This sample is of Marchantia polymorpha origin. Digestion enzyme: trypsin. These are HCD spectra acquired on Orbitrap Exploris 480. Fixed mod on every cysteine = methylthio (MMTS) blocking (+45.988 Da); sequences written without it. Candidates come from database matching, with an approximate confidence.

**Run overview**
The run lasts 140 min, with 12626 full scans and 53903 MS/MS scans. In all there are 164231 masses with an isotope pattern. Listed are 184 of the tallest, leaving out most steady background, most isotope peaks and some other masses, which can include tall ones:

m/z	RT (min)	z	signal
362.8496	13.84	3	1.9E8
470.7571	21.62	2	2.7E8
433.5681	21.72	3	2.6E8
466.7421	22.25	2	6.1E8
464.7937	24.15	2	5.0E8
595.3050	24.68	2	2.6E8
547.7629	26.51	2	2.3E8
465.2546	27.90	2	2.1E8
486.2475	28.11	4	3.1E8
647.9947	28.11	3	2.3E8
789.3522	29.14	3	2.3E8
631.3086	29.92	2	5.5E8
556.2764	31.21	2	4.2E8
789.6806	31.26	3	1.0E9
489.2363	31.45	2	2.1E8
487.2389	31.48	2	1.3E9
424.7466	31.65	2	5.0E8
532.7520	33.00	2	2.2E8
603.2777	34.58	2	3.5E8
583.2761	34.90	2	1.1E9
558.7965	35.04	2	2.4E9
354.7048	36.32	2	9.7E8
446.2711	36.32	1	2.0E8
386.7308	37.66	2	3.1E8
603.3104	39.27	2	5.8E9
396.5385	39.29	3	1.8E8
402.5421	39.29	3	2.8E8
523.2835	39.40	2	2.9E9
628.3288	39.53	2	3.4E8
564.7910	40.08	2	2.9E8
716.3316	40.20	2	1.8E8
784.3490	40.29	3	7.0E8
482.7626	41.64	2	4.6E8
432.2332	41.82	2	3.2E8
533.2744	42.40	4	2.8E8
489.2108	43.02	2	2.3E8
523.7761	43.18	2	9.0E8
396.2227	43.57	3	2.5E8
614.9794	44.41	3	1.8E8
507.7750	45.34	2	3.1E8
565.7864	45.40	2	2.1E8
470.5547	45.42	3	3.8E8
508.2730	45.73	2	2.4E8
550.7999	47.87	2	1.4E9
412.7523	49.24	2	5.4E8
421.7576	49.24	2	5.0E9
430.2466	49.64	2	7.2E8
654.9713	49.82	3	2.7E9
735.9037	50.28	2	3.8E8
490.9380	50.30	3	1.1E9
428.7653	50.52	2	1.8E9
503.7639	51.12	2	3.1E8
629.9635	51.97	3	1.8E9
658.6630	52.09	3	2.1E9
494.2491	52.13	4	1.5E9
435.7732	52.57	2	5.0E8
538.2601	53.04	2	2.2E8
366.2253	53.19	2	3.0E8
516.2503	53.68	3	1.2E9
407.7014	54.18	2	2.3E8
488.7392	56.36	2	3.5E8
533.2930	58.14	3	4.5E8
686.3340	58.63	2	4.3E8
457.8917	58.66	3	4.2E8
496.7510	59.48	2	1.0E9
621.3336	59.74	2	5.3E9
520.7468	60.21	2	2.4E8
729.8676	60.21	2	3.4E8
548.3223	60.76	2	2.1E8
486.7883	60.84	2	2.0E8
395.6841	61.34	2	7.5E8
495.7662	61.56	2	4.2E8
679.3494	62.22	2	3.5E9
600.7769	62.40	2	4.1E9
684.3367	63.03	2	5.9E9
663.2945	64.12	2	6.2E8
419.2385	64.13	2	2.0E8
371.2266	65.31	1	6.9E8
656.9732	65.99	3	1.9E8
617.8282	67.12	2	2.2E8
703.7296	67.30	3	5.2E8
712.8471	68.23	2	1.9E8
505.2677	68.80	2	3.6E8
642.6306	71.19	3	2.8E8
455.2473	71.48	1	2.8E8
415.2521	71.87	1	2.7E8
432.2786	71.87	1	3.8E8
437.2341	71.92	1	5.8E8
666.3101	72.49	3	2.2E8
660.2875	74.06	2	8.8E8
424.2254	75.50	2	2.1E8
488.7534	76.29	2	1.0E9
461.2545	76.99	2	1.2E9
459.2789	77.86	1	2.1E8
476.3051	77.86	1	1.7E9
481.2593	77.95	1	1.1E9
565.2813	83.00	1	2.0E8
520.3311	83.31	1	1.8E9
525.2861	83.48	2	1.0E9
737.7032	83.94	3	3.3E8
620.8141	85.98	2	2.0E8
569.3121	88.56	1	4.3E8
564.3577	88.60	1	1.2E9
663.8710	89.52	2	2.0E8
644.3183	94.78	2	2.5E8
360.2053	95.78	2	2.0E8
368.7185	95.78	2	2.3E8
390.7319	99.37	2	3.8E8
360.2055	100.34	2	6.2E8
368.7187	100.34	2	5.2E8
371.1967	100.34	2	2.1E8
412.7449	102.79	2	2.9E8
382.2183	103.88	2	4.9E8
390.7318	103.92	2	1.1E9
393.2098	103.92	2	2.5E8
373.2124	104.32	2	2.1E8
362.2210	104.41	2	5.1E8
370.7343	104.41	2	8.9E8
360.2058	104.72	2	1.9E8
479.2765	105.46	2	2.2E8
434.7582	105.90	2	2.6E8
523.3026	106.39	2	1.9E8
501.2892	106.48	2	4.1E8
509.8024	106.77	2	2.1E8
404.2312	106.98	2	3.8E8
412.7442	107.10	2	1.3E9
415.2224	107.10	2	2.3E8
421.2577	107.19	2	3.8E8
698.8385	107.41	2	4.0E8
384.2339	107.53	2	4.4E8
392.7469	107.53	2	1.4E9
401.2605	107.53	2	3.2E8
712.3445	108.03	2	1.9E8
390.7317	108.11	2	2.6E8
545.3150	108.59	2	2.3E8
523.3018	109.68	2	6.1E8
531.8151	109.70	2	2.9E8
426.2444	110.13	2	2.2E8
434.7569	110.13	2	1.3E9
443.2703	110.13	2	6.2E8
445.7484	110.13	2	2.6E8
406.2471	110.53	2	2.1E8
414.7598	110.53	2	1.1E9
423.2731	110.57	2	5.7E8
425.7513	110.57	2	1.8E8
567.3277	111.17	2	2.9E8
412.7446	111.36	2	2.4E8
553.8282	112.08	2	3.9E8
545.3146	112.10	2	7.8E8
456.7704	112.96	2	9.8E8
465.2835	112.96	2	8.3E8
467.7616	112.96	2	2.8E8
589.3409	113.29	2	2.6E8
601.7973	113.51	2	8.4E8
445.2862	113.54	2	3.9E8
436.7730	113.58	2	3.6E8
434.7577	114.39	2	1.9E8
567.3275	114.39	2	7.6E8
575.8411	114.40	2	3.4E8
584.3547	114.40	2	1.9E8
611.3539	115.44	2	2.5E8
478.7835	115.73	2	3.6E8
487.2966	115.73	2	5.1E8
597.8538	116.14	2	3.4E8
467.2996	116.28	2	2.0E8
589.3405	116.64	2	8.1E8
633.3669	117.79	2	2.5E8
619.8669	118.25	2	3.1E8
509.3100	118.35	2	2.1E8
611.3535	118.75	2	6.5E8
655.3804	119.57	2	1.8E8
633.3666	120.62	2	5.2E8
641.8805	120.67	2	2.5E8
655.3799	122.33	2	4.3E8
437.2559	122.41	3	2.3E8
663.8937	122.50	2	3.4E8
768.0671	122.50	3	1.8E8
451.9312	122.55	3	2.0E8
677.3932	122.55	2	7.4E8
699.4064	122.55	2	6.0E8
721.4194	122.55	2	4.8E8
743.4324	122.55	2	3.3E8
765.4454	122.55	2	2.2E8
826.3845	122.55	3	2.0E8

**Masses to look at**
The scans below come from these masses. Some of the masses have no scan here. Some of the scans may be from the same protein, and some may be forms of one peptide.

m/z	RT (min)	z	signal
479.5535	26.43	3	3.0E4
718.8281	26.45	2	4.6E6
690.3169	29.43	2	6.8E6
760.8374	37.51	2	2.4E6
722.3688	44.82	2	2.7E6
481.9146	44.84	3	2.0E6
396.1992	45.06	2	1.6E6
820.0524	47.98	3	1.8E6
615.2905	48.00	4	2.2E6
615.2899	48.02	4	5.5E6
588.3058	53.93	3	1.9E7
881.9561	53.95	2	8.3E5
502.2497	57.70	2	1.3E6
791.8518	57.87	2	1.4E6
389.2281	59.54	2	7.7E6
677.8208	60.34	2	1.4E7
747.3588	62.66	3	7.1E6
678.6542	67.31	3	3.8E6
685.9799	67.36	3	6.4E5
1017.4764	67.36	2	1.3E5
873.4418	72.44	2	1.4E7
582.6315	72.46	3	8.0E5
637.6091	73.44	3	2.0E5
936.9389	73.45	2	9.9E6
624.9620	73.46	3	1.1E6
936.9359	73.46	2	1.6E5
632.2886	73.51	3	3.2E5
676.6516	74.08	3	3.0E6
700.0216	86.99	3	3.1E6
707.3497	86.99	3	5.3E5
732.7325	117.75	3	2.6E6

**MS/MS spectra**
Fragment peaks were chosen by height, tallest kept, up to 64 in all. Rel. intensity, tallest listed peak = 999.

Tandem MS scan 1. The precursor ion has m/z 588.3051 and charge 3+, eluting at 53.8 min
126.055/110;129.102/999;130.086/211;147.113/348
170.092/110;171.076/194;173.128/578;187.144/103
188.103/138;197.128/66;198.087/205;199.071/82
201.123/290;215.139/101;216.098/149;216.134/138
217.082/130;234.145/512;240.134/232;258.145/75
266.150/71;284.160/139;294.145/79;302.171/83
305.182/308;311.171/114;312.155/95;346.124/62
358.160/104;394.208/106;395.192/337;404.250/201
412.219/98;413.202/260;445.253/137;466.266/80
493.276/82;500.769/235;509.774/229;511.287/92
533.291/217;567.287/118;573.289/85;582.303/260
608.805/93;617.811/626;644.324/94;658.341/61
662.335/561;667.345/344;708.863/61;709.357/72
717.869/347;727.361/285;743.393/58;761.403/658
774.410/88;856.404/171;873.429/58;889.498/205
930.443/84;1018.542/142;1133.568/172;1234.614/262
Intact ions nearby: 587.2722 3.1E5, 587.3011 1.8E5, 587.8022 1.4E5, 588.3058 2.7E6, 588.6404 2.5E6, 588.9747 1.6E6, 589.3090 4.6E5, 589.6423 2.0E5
Fragment ions:
mz,ion
129.10,y1-H2O
130.09,y1-NH3
147.11,y1
173.13,int. SL-CO
187.14,int. LT-CO
188.10,a2
197.13,int. LT-H2O
198.09,b2-H2O
199.07,b2-NH3
201.12,int. SL
215.14,int. LT
216.10,b2
216.13,y2-H2O
217.08,int. TD
234.15,y2
258.15,y5-H2O++
284.16,int. SLT-H2O
302.17,int. SLT
305.18,y3
311.17,b3-H2O
312.16,b3-NH3
346.12,int. TDE
358.16,int. VEE
404.25,y4
412.22,b4-H2O
413.20,b4-NH3
445.25,y8++
500.77,y9-H2O++
509.77,y9++
511.29,b5-H2O
533.29,y5
567.29,y10++
582.30,p-H2O+++
608.81,y11-H2O++
617.81,y11++
644.32,y6-H2O
658.34,y12-H2O++
662.34,y6
667.35,y12++
708.86,y13-H2O++
709.36,y13-NH3++
717.87,y13++
727.36,b7-H2O
743.39,y7-H2O
761.40,y7
774.41,y14++
856.40,b8-H2O
889.50,y8
1018.54,y9
1133.57,y10
1234.61,y11
Possible identities:
* QSLTVTDEKVEEVASK - 99%
From: Uncharacterized protein (AXG93_163s1270, A0A176VCA7)

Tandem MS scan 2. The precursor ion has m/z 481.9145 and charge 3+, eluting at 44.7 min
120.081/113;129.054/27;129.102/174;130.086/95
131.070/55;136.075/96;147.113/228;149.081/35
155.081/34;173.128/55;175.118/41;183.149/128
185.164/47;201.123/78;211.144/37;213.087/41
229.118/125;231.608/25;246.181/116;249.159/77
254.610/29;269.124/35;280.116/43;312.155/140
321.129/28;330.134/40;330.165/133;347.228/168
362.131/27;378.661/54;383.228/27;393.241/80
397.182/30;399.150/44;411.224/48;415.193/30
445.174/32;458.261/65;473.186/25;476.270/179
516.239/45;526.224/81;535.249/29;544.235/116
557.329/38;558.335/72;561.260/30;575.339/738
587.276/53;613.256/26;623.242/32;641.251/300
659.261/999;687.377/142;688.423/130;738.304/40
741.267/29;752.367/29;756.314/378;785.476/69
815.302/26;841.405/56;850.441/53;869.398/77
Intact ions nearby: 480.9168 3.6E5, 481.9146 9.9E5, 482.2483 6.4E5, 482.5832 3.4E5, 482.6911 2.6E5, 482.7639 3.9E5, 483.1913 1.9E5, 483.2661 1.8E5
Fragment ions:
mz,ion
129.10,y1-H2O
130.09,y1-NH3
147.11,y1
173.13,int. TV-CO
183.15,int. PI-CO
201.12,int. TV
211.14,int. PI
213.09,int. DP
229.12,int. VE
246.18,y2
269.12,b2-NH3
312.16,int. VET-H2O
321.13,b5-H2O++
330.13,b5++
330.17,int. VET
347.23,y3
378.66,b6++
393.24,y7++
397.18,b3-H2O
415.19,b3
458.26,y4-H2O
476.27,y4
516.24,a4
526.22,b4-H2O
544.24,b4
557.33,y5-H2O
575.34,y5
641.25,b5-H2O
659.26,b5
688.42,y6
738.30,b6-H2O
756.31,b6
785.48,y7
841.41,a7
869.40,b7
Possible identities:
* EREEDPIVETVK - 99%
From: Uncharacterized protein (AXG93_163s1270, A0A176VCA7)

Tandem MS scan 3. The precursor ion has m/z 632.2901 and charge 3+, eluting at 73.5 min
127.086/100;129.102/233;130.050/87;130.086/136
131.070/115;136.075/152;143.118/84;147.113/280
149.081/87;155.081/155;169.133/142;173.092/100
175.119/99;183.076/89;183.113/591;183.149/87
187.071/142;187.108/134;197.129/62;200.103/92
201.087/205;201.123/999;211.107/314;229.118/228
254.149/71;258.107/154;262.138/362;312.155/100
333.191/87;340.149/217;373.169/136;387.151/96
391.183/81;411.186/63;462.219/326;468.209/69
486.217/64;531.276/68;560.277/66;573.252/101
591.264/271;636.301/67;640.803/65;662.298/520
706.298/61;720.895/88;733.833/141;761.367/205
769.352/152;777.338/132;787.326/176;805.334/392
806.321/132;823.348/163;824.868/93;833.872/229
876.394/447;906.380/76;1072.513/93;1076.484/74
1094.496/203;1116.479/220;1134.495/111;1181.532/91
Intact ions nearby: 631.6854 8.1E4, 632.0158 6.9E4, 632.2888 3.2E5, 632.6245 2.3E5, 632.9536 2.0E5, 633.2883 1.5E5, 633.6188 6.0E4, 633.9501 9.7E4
Fragment ions: no ion series assigned
Possible identities: no confident match

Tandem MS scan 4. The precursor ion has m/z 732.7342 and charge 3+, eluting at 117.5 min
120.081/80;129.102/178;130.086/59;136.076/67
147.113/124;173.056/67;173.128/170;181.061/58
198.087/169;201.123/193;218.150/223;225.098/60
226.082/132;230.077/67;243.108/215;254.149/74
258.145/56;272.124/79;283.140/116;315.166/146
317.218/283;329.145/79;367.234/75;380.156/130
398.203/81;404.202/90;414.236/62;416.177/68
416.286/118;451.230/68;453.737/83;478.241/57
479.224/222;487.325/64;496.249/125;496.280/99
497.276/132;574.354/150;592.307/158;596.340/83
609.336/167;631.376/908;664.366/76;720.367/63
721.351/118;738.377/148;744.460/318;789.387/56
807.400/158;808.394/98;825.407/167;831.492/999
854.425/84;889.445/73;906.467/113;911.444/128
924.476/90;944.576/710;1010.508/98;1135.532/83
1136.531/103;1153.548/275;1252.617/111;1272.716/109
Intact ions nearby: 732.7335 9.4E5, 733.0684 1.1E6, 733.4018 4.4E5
Fragment ions:
mz,ion
129.10,y1-H2O
130.09,y1-NH3
147.11,y1
173.06,int. GD
201.12,y2-NH3
218.15,y2
225.10,b2-H2O
226.08,b2-NH3
230.08,int. GDG
243.11,b2
254.15,int. PGV
258.15,int. SIG
272.12,int. VGD
315.17,int. GSAV
317.22,y3
329.15,int. VGDG
367.23,int. PGVL
380.16,b4-NH3
416.29,y4
478.24,b5-H2O
479.22,b5-NH3
487.33,y5
496.25,b5
496.28,int. PGVLE
574.35,y6
592.31,b6-NH3
609.34,b6
631.38,y7
720.37,b7-H2O
721.35,b7-NH3
738.38,b7
744.46,y8
807.40,b8-H2O
825.41,b8
831.49,y9
906.47,b9-H2O
924.48,b9
944.58,y10
1135.53,b12-H2O
1136.53,b12-H2O isotope
1153.55,b12
1252.62,b13
1272.72,y14
Possible identities:
* QNPGVLESVGDGVISIGSAVVAK - 99%
From: Uncharacterized protein (AXG93_163s1270, A0A176VCA7)

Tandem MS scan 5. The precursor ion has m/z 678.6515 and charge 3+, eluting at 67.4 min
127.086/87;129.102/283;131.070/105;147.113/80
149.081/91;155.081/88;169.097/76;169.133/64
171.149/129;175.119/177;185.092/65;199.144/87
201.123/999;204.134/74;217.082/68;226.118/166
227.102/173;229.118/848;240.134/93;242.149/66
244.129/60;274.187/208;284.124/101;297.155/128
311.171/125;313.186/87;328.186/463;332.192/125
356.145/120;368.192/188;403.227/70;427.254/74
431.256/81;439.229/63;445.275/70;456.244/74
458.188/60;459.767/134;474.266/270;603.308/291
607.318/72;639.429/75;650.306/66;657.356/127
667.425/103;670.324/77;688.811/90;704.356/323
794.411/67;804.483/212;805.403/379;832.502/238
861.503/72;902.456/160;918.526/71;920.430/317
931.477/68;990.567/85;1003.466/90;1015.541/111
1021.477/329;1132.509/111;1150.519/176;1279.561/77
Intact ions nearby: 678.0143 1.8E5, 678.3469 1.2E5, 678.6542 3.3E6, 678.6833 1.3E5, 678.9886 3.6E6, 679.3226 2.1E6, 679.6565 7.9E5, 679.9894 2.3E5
Fragment ions:
mz,ion
127.09,int. GP-CO
155.08,int. GP
171.15,int. VV-CO
175.12,y1
199.14,int. VV
201.12,a2
217.08,int. TD
227.10,int. PE
229.12,b2
274.19,y2
284.12,int. GPE
328.19,b3
356.15,int. PEE
403.23,y3
427.25,b4
474.27,y4
603.31,y5
688.81,y12++
704.36,y6
805.40,y7
920.43,y8
1003.47,y9-H2O
1021.48,y9
1132.51,y10-H2O
1150.52,y10
1279.56,y11
Possible identities:
* DIVVSSGPEETDTTEAEVR - 99%
From: Uncharacterized protein (AXG93_163s1270, A0A176VCA7)

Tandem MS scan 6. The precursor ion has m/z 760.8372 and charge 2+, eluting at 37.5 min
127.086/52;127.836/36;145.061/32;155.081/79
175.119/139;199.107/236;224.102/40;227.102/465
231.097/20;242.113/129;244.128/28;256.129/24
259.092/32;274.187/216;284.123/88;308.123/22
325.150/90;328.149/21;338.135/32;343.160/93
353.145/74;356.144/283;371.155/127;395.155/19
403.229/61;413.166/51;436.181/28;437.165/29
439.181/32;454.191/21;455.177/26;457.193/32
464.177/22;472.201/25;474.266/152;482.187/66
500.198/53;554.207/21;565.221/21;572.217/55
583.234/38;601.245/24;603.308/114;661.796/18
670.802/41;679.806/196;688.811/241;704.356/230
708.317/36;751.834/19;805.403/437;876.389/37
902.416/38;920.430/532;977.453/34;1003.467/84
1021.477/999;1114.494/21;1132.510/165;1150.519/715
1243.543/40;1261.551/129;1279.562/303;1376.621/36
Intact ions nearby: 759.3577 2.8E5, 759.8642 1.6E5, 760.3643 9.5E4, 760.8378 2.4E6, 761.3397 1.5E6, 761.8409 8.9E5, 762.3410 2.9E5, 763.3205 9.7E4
Compared with scan 5, the neutral mass is about 513.27 Da lighter. Recurring here: that scan's y5, y6, y7, y8, y9, y10, y11 and y12++.
Fragment ions:
mz,ion
127.09,int. GP-CO
145.06,b2
155.08,int. GP
175.12,y1
199.11,int. PE-CO
224.10,b3-H2O
227.10,int. PE
231.10,int. ET
242.11,b3
259.09,int. EE
274.19,y2
284.12,int. GPE
338.14,int. PEE-H2O
343.16,a4
353.15,b4-H2O
356.14,int. PEE
371.16,b4
403.23,y3
413.17,int. GPEE
457.19,int. PEET
472.20,a5
474.27,y4
482.19,b5-H2O
500.20,b5
572.22,int. PEETD
583.23,b6-H2O
601.25,b6
603.31,y5
679.81,y12-H2O++
688.81,y12++
704.36,y6
708.32,y13-H2O++
751.83,p-H2O++
805.40,y7
902.42,y8-H2O
920.43,y8
1003.47,y9-H2O
1021.48,y9
1132.51,y10-H2O
1150.52,y10
1261.55,y11-H2O
1279.56,y11
1376.62,y12
Possible identities:
* SGPEETDTTEAEVR - 99%
From: Uncharacterized protein (AXG93_163s1270, A0A176VCA7)

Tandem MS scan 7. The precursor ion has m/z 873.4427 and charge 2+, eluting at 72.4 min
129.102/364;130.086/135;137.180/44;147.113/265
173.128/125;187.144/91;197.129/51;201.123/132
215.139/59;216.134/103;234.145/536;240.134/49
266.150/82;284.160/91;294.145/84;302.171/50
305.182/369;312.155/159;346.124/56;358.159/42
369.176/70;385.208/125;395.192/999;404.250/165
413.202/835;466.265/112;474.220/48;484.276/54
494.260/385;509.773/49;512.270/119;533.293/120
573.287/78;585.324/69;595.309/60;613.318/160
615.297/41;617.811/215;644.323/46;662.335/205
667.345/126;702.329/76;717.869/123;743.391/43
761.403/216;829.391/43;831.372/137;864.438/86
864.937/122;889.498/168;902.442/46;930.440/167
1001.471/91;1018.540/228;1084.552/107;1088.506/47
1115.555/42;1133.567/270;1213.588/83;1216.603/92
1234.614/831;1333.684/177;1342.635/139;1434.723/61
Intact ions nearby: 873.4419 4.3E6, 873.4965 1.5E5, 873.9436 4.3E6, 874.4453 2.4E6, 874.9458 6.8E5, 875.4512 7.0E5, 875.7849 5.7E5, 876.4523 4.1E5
Compared with scan 1, this peptide measures about 17.02 Da lighter. Shared peaks include scan 1's y8, y9, y9++, y10, y11, y11++, y12++ and y13++.
Fragment ions:
mz,ion
129.10,y1-H2O
130.09,y1-NH3
147.11,y1
173.13,int. SL-CO
187.14,int. LT-CO
197.13,int. LT-H2O
201.12,int. SL
215.14,int. LT
216.13,y2-H2O
234.15,y2
284.16,a3
294.15,b3-H2O
302.17,int. SLT
305.18,y3
312.16,b3
346.12,int. TDE
358.16,int. VEE
385.21,a4
395.19,b4-H2O
404.25,y4
413.20,b4
474.22,int. TDEK
484.28,a5
494.26,b5-H2O
509.77,y9++
512.27,b5
533.29,y5
585.32,a6
595.31,b6-H2O
613.32,b6
617.81,y11++
644.32,y6-H2O
662.34,y6
667.35,y12++
717.87,y13++
743.39,y7-H2O
761.40,y7
864.44,p-H2O++
864.94,p-NH3++
889.50,y8
1018.54,y9
1084.55,b10
1115.56,y10-H2O
1133.57,y10
1213.59,b11
1216.60,y11-H2O
1234.61,y11
1333.68,y12
1342.64,b12
1434.72,y13
Possible identities:
* [Gln->pyro-Glu]-QSLTVTDEKVEEVASK - 99%
From: Uncharacterized protein (AXG93_163s1270, A0A176VCA7)

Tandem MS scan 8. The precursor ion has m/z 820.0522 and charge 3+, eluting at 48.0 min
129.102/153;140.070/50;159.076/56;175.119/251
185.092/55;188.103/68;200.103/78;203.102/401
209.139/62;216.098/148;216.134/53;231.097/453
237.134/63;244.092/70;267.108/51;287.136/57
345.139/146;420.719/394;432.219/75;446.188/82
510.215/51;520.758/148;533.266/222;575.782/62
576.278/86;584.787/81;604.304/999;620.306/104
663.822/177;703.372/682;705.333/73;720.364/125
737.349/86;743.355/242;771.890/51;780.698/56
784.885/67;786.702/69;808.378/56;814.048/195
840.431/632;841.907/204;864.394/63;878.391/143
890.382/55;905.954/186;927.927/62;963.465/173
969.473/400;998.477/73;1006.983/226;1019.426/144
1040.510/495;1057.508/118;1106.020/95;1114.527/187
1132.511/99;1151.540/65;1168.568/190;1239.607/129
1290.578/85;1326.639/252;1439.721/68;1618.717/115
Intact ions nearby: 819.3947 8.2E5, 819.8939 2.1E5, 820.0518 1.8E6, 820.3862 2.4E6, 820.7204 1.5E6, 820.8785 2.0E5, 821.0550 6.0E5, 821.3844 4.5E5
Fragment ions:
mz,ion
159.08,int. SA
175.12,y1
188.10,int. NT-CO
200.10,int. AQ
203.10,a2
209.14,int. HV-CO
216.10,int. NT
231.10,b2
237.13,int. HV
244.09,int. EN
267.11,int. EH
287.14,y2-NH3
345.14,b3
420.72,y7++
432.22,y3
446.19,b4
510.22,b9++
520.76,y9++
533.27,y4
575.78,y10-H2O++
576.28,y10-NH3++
584.79,y10++
604.30,y5
620.31,y11++
663.82,y12++
703.37,y6
720.36,y13++
743.36,y20+++
784.89,y14++
814.05,p-H2O+++
840.43,y7
841.91,y15++
878.39,b16++
890.38,b8
905.95,y16++
927.93,b17++
963.47,y17++
969.47,y8
998.48,y18-NH3++
1006.98,y18++
1019.43,b9
1040.51,y9
1057.51,y19++
1106.02,y20-NH3++
1114.53,y20++
1132.51,b10
1151.54,y10-NH3
1168.57,y10
1239.61,y11
1290.58,b12
1326.64,y12
1439.72,y13
1618.72,b15
Possible identities:
* TENTSDKNELSAQAEHVATQER - 99%
From: Uncharacterized protein (AXG93_163s1270, A0A176VCA7)

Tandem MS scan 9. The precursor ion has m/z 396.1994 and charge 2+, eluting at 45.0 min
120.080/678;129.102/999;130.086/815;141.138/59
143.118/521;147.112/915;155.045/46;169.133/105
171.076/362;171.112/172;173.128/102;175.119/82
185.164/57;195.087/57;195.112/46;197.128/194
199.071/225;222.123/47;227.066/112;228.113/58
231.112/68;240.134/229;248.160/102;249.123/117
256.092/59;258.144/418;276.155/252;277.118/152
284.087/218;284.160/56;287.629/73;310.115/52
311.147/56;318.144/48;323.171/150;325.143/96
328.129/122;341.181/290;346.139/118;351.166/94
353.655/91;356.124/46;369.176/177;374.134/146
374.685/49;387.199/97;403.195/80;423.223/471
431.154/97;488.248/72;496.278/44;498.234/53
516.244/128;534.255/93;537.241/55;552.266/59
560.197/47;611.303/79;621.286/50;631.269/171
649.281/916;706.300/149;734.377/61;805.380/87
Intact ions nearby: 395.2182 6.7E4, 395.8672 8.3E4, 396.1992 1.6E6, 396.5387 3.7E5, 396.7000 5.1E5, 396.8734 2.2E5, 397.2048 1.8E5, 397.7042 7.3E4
Fragment ions:
mz,ion
120.08,Imm-F
129.10,y1-H2O
130.09,y1-NH3
143.12,a2
147.11,y1
171.08,int. S[Dehydrated]E-CO
171.11,b2
199.07,int. S[Dehydrated]E
222.12,b3-H2O
240.13,b3
249.12,int. EF-CO
258.14,y2-H2O
276.16,y2
277.12,int. EF
311.15,y5++
328.13,int. S[Dehydrated]EF-H2O
341.18,a4
346.14,int. S[Dehydrated]EF
351.17,b4-H2O
369.18,b4
423.22,y3
488.25,a5
498.23,b5-H2O
516.24,b5
534.26,y4-H2O
552.27,y4
621.29,y5
734.38,y6
Possible identities:
* GLS[Dehydrated]EFEK - 90%
From: Uncharacterized protein (AXG93_163s1270, A0A176VCA7)

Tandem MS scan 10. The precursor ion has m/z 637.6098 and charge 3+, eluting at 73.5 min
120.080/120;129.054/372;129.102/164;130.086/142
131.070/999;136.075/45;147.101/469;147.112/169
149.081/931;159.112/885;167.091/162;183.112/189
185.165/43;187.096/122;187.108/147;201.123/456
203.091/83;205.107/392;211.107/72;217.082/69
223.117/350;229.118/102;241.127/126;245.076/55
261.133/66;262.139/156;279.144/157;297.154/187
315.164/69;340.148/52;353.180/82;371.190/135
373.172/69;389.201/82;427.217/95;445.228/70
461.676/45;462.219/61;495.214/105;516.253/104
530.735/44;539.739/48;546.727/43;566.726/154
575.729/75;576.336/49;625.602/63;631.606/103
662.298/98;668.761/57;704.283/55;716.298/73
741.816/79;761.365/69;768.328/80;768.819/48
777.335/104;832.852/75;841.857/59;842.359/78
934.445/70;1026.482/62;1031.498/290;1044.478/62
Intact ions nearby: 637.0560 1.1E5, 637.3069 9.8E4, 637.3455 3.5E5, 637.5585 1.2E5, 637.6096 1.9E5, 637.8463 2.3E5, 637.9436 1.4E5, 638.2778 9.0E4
Fragment ions:
mz,ion
129.10,y1-H2O
130.09,y1-NH3
147.11,y1
201.12,a2
211.11,b2-H2O
229.12,b2
262.14,y2
340.15,b3-H2O
371.19,int. VAEA
373.17,y3-H2O
462.22,y4
546.73,y10-H2O++
631.61,p-H2O+++
662.30,y6
741.82,y14++
761.37,y7
768.33,y15-H2O++
768.82,y15-NH3++
777.34,y15++
832.85,y16-H2O++
841.86,y16++
842.36,y16++ isotope
Possible identities:
* EVEAGEVSPVDVAEAEDK, carrying a calcium ion in place of two protons (+37.947 Da) at an undetermined site - 40%
From: Uncharacterized protein (AXG93_163s1270, A0A176VCA7), if the peptide is right

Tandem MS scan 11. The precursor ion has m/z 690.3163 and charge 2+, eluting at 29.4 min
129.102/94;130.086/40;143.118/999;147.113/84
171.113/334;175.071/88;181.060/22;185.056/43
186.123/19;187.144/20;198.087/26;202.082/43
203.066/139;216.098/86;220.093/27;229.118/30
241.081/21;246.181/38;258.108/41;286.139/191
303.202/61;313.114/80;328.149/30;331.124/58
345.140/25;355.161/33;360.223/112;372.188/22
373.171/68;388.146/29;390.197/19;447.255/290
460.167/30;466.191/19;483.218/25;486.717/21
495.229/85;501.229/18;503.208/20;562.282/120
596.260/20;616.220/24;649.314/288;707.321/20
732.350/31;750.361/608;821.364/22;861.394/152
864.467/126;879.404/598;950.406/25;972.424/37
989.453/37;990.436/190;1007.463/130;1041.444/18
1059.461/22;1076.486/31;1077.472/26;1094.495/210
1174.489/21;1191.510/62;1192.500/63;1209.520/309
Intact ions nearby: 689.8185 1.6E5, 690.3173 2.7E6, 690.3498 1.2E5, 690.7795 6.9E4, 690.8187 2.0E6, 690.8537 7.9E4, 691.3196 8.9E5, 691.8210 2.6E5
Fragment ions:
mz,ion
129.10,y1-H2O
130.09,y1-NH3
143.12,a2
147.11,y1
171.11,b2
175.07,int. DS-CO
185.06,int. DS-H2O
198.09,int. SQ-H2O
202.08,int. SGG
203.07,int. DS
216.10,int. SQ
229.12,int. ID
246.18,y2
258.11,int. QE
286.14,b3
303.20,y3
313.11,int. DSQ-H2O
331.12,int. DSQ
345.14,int. SQE
355.16,b4-H2O
360.22,y4
373.17,b4
447.26,y5
460.17,int. DSQE
483.22,b5-H2O
495.23,y10-H2O++
501.23,b5
562.28,y6
596.26,y12-H2O++
649.31,y7
732.35,y8-H2O
750.36,y8
861.39,y9-H2O
879.40,y9
989.45,y10-H2O
990.44,y10-NH3
1007.46,y10
1076.49,y11-H2O
1077.47,y11-NH3
1094.50,y11
1191.51,y12-H2O
1192.50,y12-NH3
1209.52,y12
Possible identities:
* GIDSQETSDSGGVK - 99%
From: Uncharacterized protein (AXG93_163s1270, A0A176VCA7)

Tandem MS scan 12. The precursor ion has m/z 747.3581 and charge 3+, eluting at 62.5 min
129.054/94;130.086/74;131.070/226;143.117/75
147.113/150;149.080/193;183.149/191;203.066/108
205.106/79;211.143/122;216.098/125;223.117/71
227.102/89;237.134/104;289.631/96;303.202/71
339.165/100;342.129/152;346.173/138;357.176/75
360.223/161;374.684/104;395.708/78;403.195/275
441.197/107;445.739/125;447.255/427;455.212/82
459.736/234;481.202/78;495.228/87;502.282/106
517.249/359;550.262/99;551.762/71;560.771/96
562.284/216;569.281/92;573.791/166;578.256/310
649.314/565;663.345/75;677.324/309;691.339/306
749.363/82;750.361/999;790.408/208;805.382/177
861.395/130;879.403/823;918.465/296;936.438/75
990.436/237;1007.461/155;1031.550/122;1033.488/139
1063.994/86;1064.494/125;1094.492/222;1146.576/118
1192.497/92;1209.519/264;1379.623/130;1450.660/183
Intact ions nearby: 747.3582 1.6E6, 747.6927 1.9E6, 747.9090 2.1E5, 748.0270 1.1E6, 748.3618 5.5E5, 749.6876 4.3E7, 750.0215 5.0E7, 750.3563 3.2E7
Relative to scan 11, the neutral mass is about 860.43 Da heavier. The peaks in common include scan 11's y5, y6, y7, y8, y9, y10, y11 and y12. Moved by the same mass: that scan's b2 to 1031.55 (b10 here), b3 to 1146.58 (b11 here).
Fragment ions:
mz,ion
130.09,y1-NH3
147.11,y1
183.15,a2
203.07,int. DS
211.14,b2
216.10,int. SQ
227.10,int. PE
237.13,int. VH
303.20,y3
342.13,int. PED
346.17,b6++
357.18,int. AGID
360.22,y4
395.71,b7++
441.20,int. PEDV
447.26,y5
455.21,b4
459.74,b9++
481.20,int. EDVH
495.23,y10-H2O++
562.28,y6
573.79,b11++
578.26,int. PEDVH
649.31,y7
663.35,a6
677.32,int. PEDVHV
691.34,b6
750.36,y8
790.41,b7
861.40,y9-H2O
879.40,y9
918.47,b9
990.44,y10-NH3
1007.46,y10
1031.55,b10
1063.99,y21++
1064.49,y21++ isotope
1094.49,y11
1146.58,b11
1192.50,y12-NH3
1209.52,y12
1379.62,y14
1450.66,y15
Possible identities:
* LPEDVHVAGIDSQETSDSGGVK - 99%
From: Uncharacterized protein (AXG93_163s1270, A0A176VCA7)

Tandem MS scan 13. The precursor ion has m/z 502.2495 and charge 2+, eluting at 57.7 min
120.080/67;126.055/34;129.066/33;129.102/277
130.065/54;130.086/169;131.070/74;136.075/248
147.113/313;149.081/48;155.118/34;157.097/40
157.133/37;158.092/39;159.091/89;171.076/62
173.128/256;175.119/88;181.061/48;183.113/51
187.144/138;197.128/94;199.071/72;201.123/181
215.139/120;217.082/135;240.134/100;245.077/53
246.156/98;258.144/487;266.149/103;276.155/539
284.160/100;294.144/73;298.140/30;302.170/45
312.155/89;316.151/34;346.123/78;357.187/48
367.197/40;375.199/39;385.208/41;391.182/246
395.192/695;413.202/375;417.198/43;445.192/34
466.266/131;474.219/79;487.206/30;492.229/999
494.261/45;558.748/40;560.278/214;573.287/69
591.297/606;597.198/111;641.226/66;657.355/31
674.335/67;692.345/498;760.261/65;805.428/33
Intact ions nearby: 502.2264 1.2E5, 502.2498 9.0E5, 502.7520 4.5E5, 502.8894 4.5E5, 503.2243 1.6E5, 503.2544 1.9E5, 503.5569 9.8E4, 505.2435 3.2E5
Relative to scan 7, this peptide measures about 742.39 Da lighter. Shared peaks include scan 7's b3, b4 and y1. Shifted by that mass: scan 7's y9 to 276.16 (y2 here), y10 to 391.18 (y3 here), y11 to 492.23 (y4 here), y12 to 591.30 (y5 here), y13 to 692.35 (y6 here).
Fragment ions:
mz,ion
129.10,y1-H2O
130.09,y1-NH3
147.11,y1
171.08,a2
173.13,int. SL-CO
181.06,b2-H2O
183.11,int. SL-H2O
187.14,int. LT-CO
197.13,int. LT-H2O
199.07,b2
201.12,int. SL
215.14,int. LT
217.08,int. TD
245.08,int. DE
258.14,y2-H2O
276.16,y2
284.16,a3
294.14,b3-H2O
298.14,int. VTD-H2O
302.17,int. SLT
312.16,b3
316.15,int. VTD
346.12,int. TDE
385.21,a4
391.18,y3
395.19,b4-H2O
413.20,b4
417.20,int. TVTD
445.19,int. VTDE
474.22,y4-H2O
492.23,y4
494.26,b5-H2O
573.29,y5-H2O
591.30,y5
674.34,y6-H2O
692.35,y6
805.43,y7
Possible identities:
* [Gln->pyro-Glu]-QSLTVTDEK - 99%
From: Uncharacterized protein (AXG93_163s1270, A0A176VCA7)

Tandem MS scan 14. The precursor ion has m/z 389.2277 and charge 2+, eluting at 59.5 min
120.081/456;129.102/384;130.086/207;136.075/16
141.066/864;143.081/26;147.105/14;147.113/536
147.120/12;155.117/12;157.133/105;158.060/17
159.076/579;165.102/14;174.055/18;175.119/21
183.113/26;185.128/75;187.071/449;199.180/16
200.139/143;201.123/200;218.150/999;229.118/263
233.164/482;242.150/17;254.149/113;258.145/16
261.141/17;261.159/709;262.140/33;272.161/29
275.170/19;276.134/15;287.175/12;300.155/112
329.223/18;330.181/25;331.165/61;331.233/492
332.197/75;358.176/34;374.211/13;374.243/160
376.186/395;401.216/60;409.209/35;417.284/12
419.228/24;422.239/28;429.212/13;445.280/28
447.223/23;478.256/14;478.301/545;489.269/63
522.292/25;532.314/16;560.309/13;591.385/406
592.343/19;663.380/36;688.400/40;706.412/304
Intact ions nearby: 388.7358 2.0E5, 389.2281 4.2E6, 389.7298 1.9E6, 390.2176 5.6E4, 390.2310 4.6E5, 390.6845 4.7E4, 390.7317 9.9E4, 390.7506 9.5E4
Fragment ions:
mz,ion
120.08,Imm-F
129.10,y1-H2O
130.09,y1-NH3
147.11,y1
157.13,int. IA-CO
159.08,a2
185.13,int. IA
187.07,b2
200.14,y2-H2O
201.12,y2-NH3
218.15,y2
229.12,int. DL
233.16,int. LF-CO
261.16,int. LF
272.16,a3
300.16,b3
331.23,y3
332.20,int. FIA
374.24,int. LFI
376.19,int. DLF
419.23,a4
429.21,b4-H2O
445.28,int. LFIA
447.22,b4
478.30,y4
489.27,int. DLFI
532.31,a5
560.31,b5
591.39,y5
688.40,y6-H2O
706.41,y6
Possible identities:
* ADLFIAK - 99%
From: Uncharacterized protein (AXG93_163s1270, A0A176VCA7)

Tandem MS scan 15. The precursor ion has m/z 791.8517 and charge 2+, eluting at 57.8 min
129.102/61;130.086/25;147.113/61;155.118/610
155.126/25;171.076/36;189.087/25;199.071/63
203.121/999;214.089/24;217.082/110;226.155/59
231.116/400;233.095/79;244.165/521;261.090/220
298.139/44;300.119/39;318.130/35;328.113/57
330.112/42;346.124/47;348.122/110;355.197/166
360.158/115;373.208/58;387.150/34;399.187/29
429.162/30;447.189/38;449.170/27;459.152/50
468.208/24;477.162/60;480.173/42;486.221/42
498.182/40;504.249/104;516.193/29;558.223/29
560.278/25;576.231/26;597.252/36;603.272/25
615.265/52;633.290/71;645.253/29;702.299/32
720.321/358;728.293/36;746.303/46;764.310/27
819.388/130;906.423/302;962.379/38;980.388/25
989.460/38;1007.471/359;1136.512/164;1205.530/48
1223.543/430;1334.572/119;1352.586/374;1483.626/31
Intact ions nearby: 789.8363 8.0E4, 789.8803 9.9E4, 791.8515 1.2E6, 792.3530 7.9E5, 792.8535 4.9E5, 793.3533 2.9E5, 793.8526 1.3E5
Fragment ions:
mz,ion
129.10,y1-H2O
130.09,y1-NH3
147.11,y1
171.08,int. TS-H2O
189.09,int. TS
199.07,int. ES-H2O
203.12,a2
217.08,int. ES
226.16,y2-H2O
231.12,b2
233.10,int. ME-CO
244.17,y2
261.09,int. ME
300.12,int. SET-H2O
318.13,int. SET
328.11,int. ESE-H2O
330.11,int. MES-H2O
346.12,int. ESE
348.12,int. MES
355.20,y3-H2O
360.16,b3
373.21,y3
447.19,b4
477.16,int. MESE
504.25,y4
558.22,b5-H2O
576.23,b5
603.27,y11-H2O++
633.29,y5
720.32,y6
746.30,b7-H2O
764.31,b7
819.39,y7
906.42,y8
989.46,y9-H2O
1007.47,y9
1136.51,y10
1205.53,y11-H2O
1223.54,y11
1334.57,y12-H2O
1352.59,y12
1483.63,y13
Possible identities:
* VMESETSVSEMEPK - 99%
From: Uncharacterized protein (AXG93_163s1270, A0A176VCA7)

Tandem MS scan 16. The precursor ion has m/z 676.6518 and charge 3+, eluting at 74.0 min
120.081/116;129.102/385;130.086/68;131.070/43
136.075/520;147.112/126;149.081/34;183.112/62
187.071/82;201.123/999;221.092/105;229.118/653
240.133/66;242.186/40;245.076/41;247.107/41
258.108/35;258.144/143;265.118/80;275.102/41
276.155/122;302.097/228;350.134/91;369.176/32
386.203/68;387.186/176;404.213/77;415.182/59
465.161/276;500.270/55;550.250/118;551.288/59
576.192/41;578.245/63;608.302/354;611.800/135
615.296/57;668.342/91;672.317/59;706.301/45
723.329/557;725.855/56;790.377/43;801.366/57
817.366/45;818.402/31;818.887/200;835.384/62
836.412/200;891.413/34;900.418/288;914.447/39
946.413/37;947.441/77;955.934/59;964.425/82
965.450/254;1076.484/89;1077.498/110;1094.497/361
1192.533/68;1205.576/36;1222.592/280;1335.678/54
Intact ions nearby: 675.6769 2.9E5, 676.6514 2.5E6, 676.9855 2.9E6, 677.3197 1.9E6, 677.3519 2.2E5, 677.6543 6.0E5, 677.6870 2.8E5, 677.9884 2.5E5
Fragment ions:
mz,ion
120.08,Imm-F
129.10,y1-H2O
130.09,y1-NH3
136.08,Imm-Y
147.11,y1
187.07,int. GE
201.12,a2
221.09,int. YG
229.12,b2
242.19,int. IK
245.08,int. ED
258.11,int. QE
258.14,y2-H2O
276.16,y2
302.10,int. GED
350.13,int. EYG
386.20,y3-H2O
387.19,y3-NH3
404.21,y3
415.18,int. GEDI
465.16,int. YGED
500.27,int. IKEE
550.25,a5
578.25,b5
608.30,y5
611.80,y10++
668.34,y11++
706.30,y6-NH3
723.33,y6
725.86,y12++
790.38,y13++
818.40,y7-H2O
818.89,y14++
836.41,y7
891.41,y15-H2O++
900.42,y15++
947.44,y8-H2O
955.93,y16-H2O++
965.45,y8
1076.48,y9-H2O
1094.50,y9
1192.53,b10
1205.58,y10-NH3
1222.59,y10
1335.68,y11
Possible identities:
* VEYGEDIKEELN[Deamidated]GFQEK - 99%
From: Uncharacterized protein (AXG93_163s1270, A0A176VCA7)

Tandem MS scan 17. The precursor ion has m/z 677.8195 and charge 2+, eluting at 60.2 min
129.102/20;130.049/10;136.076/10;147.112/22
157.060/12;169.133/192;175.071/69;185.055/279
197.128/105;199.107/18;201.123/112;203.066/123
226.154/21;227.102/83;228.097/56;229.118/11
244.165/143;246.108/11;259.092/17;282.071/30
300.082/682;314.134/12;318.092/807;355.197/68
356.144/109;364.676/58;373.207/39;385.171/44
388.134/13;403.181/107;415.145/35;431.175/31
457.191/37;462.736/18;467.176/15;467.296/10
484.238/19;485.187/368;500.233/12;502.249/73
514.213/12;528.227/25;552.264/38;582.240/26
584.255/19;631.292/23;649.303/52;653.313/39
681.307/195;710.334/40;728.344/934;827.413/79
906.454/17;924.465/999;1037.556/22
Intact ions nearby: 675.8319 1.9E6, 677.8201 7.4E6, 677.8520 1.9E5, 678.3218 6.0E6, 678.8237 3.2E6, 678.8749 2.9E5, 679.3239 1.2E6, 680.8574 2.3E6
Fragment ions:
mz,ion
129.10,y1-H2O
147.11,y1
169.13,int. PV-CO
175.07,a2
185.06,b2-H2O
197.13,int. PV
199.11,int. PE-CO
201.12,int. DI-CO
203.07,b2
226.15,y2-H2O
227.10,int. PE
229.12,int. DI
244.17,y2
259.09,int. EE
300.08,b3-H2O
318.09,b3
355.20,y3-H2O
356.14,int. PEE
364.68,y6++
373.21,y3
388.13,int. EEE
403.18,a4
431.18,b4
462.74,y8++
484.24,y4-H2O
485.19,int. PEEE
500.23,a5
502.25,y4
528.23,b5
552.26,int. PVPEE
582.24,int. PEEEP
631.29,y5
681.31,int. PVPEEE
710.33,y6-H2O
728.34,y6
827.41,y7
906.45,y8-H2O
924.47,y8
1037.56,y9
Possible identities:
* DSDIPVPEEEPK - 99%
From: Uncharacterized protein (AXG93_163s1270, A0A176VCA7)

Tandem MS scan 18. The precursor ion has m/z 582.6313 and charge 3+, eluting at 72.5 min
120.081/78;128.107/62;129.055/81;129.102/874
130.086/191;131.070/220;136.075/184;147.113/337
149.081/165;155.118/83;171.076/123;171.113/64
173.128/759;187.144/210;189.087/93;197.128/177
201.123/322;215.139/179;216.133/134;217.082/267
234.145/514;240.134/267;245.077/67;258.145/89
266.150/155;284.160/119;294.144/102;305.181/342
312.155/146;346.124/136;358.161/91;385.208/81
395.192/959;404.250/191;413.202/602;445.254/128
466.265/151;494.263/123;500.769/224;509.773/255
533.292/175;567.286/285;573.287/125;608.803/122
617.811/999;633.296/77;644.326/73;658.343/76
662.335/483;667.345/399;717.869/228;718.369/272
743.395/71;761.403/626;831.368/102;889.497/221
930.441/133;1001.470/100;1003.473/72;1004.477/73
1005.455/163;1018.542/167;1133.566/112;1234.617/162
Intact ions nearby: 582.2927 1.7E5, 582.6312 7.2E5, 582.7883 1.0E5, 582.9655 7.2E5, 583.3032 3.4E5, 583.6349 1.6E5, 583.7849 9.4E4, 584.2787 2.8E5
The same neutral mass as scan 7, at another charge and at about the same time. The peaks in common include scan 7's y8, y9, y9++, y10, y11, y11++, y12++ and y13++.
Fragment ions:
mz,ion
129.10,y1-H2O
130.09,y1-NH3
147.11,y1
171.08,a2
171.11,int. VA
173.13,int. SL-CO
187.14,int. LT-CO
189.09,int. TD-CO
197.13,int. LT-H2O
201.12,int. SL
215.14,int. LT
216.13,y2-H2O
217.08,int. TD
234.15,y2
245.08,int. DE
258.15,y5-H2O++
284.16,a3
294.14,b3-H2O
305.18,y3
312.16,b3
346.12,int. TDE
358.16,int. VEE
385.21,a4
395.19,b4-H2O
404.25,y4
413.20,b4
445.25,y8++
494.26,b5-H2O
500.77,y9-H2O++
509.77,y9++
533.29,y5
567.29,y10++
608.80,y11-H2O++
617.81,y11++
644.33,y6-H2O
658.34,y12-H2O++
662.34,y6
667.35,y12++
717.87,y13++
718.37,y13++ isotope
743.40,y7-H2O
761.40,y7
889.50,y8
1018.54,y9
1133.57,y10
1234.62,y11
Possible identities:
* [Gln->pyro-Glu]-QSLTVTDEKVEEVASK - 99%
From: Uncharacterized protein (AXG93_163s1270, A0A176VCA7)

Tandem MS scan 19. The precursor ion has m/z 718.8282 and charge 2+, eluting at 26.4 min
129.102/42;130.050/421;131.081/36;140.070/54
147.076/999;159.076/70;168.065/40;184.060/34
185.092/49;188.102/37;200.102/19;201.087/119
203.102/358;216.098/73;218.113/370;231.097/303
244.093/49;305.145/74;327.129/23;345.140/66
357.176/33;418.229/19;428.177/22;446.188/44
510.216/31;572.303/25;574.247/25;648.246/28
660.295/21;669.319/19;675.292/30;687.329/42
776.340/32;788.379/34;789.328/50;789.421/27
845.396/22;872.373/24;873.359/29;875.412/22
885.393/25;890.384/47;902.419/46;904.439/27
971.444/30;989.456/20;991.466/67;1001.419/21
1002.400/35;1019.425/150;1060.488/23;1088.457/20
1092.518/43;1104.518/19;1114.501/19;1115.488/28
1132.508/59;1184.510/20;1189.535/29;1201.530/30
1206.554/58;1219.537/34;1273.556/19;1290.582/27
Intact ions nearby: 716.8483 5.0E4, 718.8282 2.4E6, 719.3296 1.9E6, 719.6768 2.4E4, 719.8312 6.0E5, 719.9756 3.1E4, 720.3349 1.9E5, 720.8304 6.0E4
Relative to scan 8, the neutral mass is about 1021.49 Da lighter. The peaks in common include scan 8's b2, b3, b4, b8, b9, b9++, b10 and b12. Shifted by that mass: scan 8's y10 to 147.08 (y1 here), y11 to 218.11 (y2 here), y12 to 305.15 (y3 here), y13 to 418.23 (y4 here).
Fragment ions:
mz,ion
130.05,y1-NH3
131.08,int. SA-CO
147.08,y1
159.08,int. SA
188.10,int. NT-CO
200.10,y2-H2O
201.09,y2-NH3
203.10,a2
216.10,int. NT
218.11,y2
231.10,b2
244.09,int. EN
305.15,y3
327.13,b3-H2O
345.14,b3
357.18,int. NEL
418.23,y4
428.18,b4-H2O
446.19,b4
510.22,b9++
648.25,b6
776.34,b7
872.37,b8-H2O
873.36,b8-NH3
890.38,b8
904.44,y8
991.47,y9
1001.42,b9-H2O
1002.40,b9-NH3
1019.43,b9
1092.52,y10
1104.52,a10
1114.50,b10-H2O
1115.49,b10-NH3
1132.51,b10
1189.54,y11-NH3
1201.53,b11-H2O
1206.55,y11
1219.54,b11
1273.56,b12-NH3
1290.58,b12
Possible identities:
* TENTSDKNELSAQ - 99%
From: Uncharacterized protein (AXG93_163s1270, A0A176VCA7)

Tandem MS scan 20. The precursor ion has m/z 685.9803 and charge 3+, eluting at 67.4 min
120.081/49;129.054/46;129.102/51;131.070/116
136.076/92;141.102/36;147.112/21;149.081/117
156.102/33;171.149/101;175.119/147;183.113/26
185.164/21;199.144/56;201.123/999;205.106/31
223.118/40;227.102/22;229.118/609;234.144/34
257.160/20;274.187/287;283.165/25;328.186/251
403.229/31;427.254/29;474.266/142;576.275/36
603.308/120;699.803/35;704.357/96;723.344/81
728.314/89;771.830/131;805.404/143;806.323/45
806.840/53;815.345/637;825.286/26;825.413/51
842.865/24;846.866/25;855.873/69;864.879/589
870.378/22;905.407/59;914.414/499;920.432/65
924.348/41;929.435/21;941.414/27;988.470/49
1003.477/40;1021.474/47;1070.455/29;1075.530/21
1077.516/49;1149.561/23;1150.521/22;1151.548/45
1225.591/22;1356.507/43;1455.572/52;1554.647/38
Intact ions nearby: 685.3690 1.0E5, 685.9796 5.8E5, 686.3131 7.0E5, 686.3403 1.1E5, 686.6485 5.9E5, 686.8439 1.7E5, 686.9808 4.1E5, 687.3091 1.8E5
Relative to scan 5, the neutral mass is about 21.99 Da heavier. Shared peaks include that scan's y3, y4, y5, y6, y7, y8, y9 and y10. Moved by the same mass, divided by the ion's charge: scan 5's y12++ to 699.80.
Fragment ions:
mz,ion
171.15,int. VV-CO
175.12,y1
199.14,int. VV
201.12,a2
229.12,b2
257.16,y2-NH3
274.19,y2
328.19,b3
403.23,y3
427.25,b4
474.27,y4
603.31,y5
699.80,y12++
704.36,y6
728.31,y13++
771.83,y14++
805.40,y7
815.35,y15++
855.87,y16-H2O++
864.88,y16++
905.41,y17-H2O++
914.41,y17++
920.43,y8
1003.48,y9-H2O
1021.47,y9
1150.52,y10
Possible identities:
* DIVVSSGPEETDTTEAEVR and a sodium ion in place of a proton (+21.982 Da), position not fixed by the fragments - 90%
From: Uncharacterized protein (AXG93_163s1270, A0A176VCA7)

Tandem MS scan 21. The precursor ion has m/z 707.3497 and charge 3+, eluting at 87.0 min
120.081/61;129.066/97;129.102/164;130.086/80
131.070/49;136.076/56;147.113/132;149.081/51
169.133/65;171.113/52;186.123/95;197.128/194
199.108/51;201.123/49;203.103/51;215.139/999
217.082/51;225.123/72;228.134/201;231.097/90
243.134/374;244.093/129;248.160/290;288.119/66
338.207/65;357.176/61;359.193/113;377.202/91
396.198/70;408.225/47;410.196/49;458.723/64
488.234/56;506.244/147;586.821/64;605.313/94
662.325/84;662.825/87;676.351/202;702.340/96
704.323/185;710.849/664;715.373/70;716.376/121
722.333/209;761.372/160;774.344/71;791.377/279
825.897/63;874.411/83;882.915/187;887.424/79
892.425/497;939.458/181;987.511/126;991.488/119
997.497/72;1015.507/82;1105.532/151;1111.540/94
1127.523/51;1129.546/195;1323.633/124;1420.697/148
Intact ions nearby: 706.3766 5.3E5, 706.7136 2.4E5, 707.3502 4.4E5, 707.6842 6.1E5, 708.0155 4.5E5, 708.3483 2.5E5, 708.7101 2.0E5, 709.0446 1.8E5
Fragment ions: no ion series assigned
Possible identities: none found

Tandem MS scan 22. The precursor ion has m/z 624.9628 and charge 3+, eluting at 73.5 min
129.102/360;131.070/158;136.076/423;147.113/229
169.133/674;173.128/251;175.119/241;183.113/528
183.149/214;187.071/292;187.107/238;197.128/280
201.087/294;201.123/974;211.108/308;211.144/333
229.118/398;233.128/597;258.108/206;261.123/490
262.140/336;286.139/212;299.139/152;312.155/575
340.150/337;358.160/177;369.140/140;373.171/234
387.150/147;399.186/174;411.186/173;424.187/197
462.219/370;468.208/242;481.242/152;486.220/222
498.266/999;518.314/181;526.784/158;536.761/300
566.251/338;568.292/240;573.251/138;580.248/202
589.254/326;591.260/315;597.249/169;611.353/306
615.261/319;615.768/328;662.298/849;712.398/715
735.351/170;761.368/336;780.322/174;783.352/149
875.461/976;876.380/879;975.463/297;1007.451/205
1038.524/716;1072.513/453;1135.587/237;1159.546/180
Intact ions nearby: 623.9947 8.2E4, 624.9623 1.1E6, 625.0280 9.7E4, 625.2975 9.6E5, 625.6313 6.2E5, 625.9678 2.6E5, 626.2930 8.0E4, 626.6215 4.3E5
Fragment ions:
mz,ion
129.10,y1-H2O
147.11,y1
201.12,a2
211.11,b2-H2O
229.12,b2
258.11,int. EAG
262.14,y2
286.14,int. GEV
312.16,int. PVD
340.15,b3-H2O
358.16,b3
373.17,y3-H2O
387.15,int. EAGE
399.19,int. SPVD
411.19,b4-H2O
462.22,y4
468.21,b5-H2O
486.22,b5
536.76,y10++
573.25,y5-H2O
591.26,y5
597.25,b6-H2O
615.26,b6
662.30,y6
761.37,y7
783.35,b8-H2O
975.46,y9
1072.51,y10
1159.55,y11
Possible identities:
* EVEAGEVSPVDVAEAEDK - 99%
From: Uncharacterized protein (AXG93_163s1270, A0A176VCA7)
Likely co-fragmented peptide: IPYYTLPPER [z=2] - y1 175.12, b2 211.14, y4 498.27, y5 611.35, y6 712.40, y7 875.46, y8 1038.52

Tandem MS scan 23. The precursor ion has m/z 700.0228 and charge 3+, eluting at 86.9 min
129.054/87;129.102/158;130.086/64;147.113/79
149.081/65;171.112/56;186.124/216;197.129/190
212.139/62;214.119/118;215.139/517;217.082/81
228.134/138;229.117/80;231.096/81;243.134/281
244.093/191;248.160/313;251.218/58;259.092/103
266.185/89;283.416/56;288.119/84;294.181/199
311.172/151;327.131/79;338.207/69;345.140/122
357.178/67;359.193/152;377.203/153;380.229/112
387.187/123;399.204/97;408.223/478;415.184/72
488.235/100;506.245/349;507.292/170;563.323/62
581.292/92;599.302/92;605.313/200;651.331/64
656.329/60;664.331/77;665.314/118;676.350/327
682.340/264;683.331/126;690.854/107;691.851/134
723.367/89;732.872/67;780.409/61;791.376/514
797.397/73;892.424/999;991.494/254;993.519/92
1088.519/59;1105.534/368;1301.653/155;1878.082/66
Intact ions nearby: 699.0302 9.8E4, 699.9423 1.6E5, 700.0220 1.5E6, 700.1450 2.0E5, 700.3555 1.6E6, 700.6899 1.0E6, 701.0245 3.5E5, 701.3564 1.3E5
Fragment ions:
mz,ion
129.10,y1-H2O
130.09,y1-NH3
147.11,y1
171.11,int. AV
186.12,int. VN-CO
197.13,int. PV
214.12,int. VN
215.14,a2
217.08,int. TD
228.13,int. LN
229.12,int. VE
231.10,int. ET
243.13,b2
244.09,int. NE
248.16,y2
259.09,int. EE
288.12,int. TDA
294.18,int. PPV
311.17,int. PVN
327.13,int. NET-H2O
338.21,b3-H2O
345.14,int. NET
357.18,int. LNE
359.19,y3-H2O
377.20,y3
387.19,y7-H2O++
408.22,int. PPVN
415.18,int. DAVE
488.24,y4-H2O
506.25,y4
507.29,int. PPVNV
581.29,b5-H2O
599.30,b5
605.31,y5
651.33,y12++
676.35,y6
682.34,b6-H2O
690.85,y13-H2O++
791.38,y7
797.40,b7
892.42,y8
991.49,y9
993.52,b9
1105.53,y10
1301.65,y12
Possible identities:
* EILNETPPVNVTDAVEETK - 99%
From: Uncharacterized protein (AXG93_163s1270, A0A176VCA7)

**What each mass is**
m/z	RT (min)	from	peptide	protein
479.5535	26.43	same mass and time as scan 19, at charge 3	TENTSDKNELSAQ	Uncharacterized protein (A0A176VCA7)
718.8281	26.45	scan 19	TENTSDKNELSAQ	Uncharacterized protein (A0A176VCA7)
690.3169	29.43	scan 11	GIDSQETSDSGGVK	Uncharacterized protein (A0A176VCA7)
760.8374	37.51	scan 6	SGPEETDTTEAEVR	Uncharacterized protein (A0A176VCA7)
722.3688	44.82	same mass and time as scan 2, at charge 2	EREEDPIVETVK	Uncharacterized protein (A0A176VCA7)
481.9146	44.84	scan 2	EREEDPIVETVK	Uncharacterized protein (A0A176VCA7)
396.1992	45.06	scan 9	GLS[Dehydrated]EFEK	Uncharacterized protein (A0A176VCA7)
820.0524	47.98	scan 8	TENTSDKNELSAQAEHVATQER	Uncharacterized protein (A0A176VCA7)
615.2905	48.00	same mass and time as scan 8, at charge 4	TENTSDKNELSAQAEHVATQER	Uncharacterized protein (A0A176VCA7)
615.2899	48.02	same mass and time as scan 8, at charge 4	TENTSDKNELSAQAEHVATQER	Uncharacterized protein (A0A176VCA7)
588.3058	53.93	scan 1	QSLTVTDEKVEEVASK	Uncharacterized protein (A0A176VCA7)
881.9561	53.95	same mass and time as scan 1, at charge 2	QSLTVTDEKVEEVASK	Uncharacterized protein (A0A176VCA7)
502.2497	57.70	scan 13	[Gln->pyro-Glu]-QSLTVTDEK	Uncharacterized protein (A0A176VCA7)
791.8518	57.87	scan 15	VMESETSVSEMEPK	Uncharacterized protein (A0A176VCA7)
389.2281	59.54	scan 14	ADLFIAK	Uncharacterized protein (A0A176VCA7)
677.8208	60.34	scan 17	DSDIPVPEEEPK	Uncharacterized protein (A0A176VCA7)
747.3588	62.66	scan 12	LPEDVHVAGIDSQETSDSGGVK	Uncharacterized protein (A0A176VCA7)
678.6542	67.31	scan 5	DIVVSSGPEETDTTEAEVR	Uncharacterized protein (A0A176VCA7)
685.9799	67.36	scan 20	DIVVSSGPEETDTTEAEVR plus a sodium ion in place of a proton (+21.982 Da), site not determined	Uncharacterized protein (A0A176VCA7)
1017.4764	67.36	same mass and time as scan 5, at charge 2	DIVVSSGPEETDTTEAEVR	Uncharacterized protein (A0A176VCA7)
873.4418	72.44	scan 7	[Gln->pyro-Glu]-QSLTVTDEKVEEVASK	Uncharacterized protein (A0A176VCA7)
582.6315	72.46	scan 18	[Gln->pyro-Glu]-QSLTVTDEKVEEVASK	Uncharacterized protein (A0A176VCA7)
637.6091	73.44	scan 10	EVEAGEVSPVDVAEAEDK and a calcium ion in place of two protons (+37.947 Da), position not fixed by the fragments (only a guess)	Uncharacterized protein (A0A176VCA7), if the peptide is right
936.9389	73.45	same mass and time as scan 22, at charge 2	EVEAGEVSPVDVAEAEDK	Uncharacterized protein (A0A176VCA7)
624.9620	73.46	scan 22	EVEAGEVSPVDVAEAEDK	Uncharacterized protein (A0A176VCA7)
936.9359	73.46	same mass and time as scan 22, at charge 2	EVEAGEVSPVDVAEAEDK	Uncharacterized protein (A0A176VCA7)
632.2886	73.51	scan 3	unknown	-
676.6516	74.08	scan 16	VEYGEDIKEELN[Deamidated]GFQEK	Uncharacterized protein (A0A176VCA7)
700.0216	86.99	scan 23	EILNETPPVNVTDAVEETK	Uncharacterized protein (A0A176VCA7)
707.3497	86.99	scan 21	unknown	-
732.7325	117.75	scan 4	QNPGVLESVGDGVISIGSAVVAK	Uncharacterized protein (A0A176VCA7)

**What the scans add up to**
- Scans 1, 2, 4, 5, 6, 7, 8, 9, 11, 12, 13, 14, 15, 16, 17, 18, 19, 20, 22 and 23: 17 peptides of Uncharacterized protein (AXG93_163s1270, A0A176VCA7). These scans cover residues 364-370, 378-399, 497-591, 632-649, 654-670, 746-780 and 818-831 of its 1384 residues. Scan 10 may belong here too.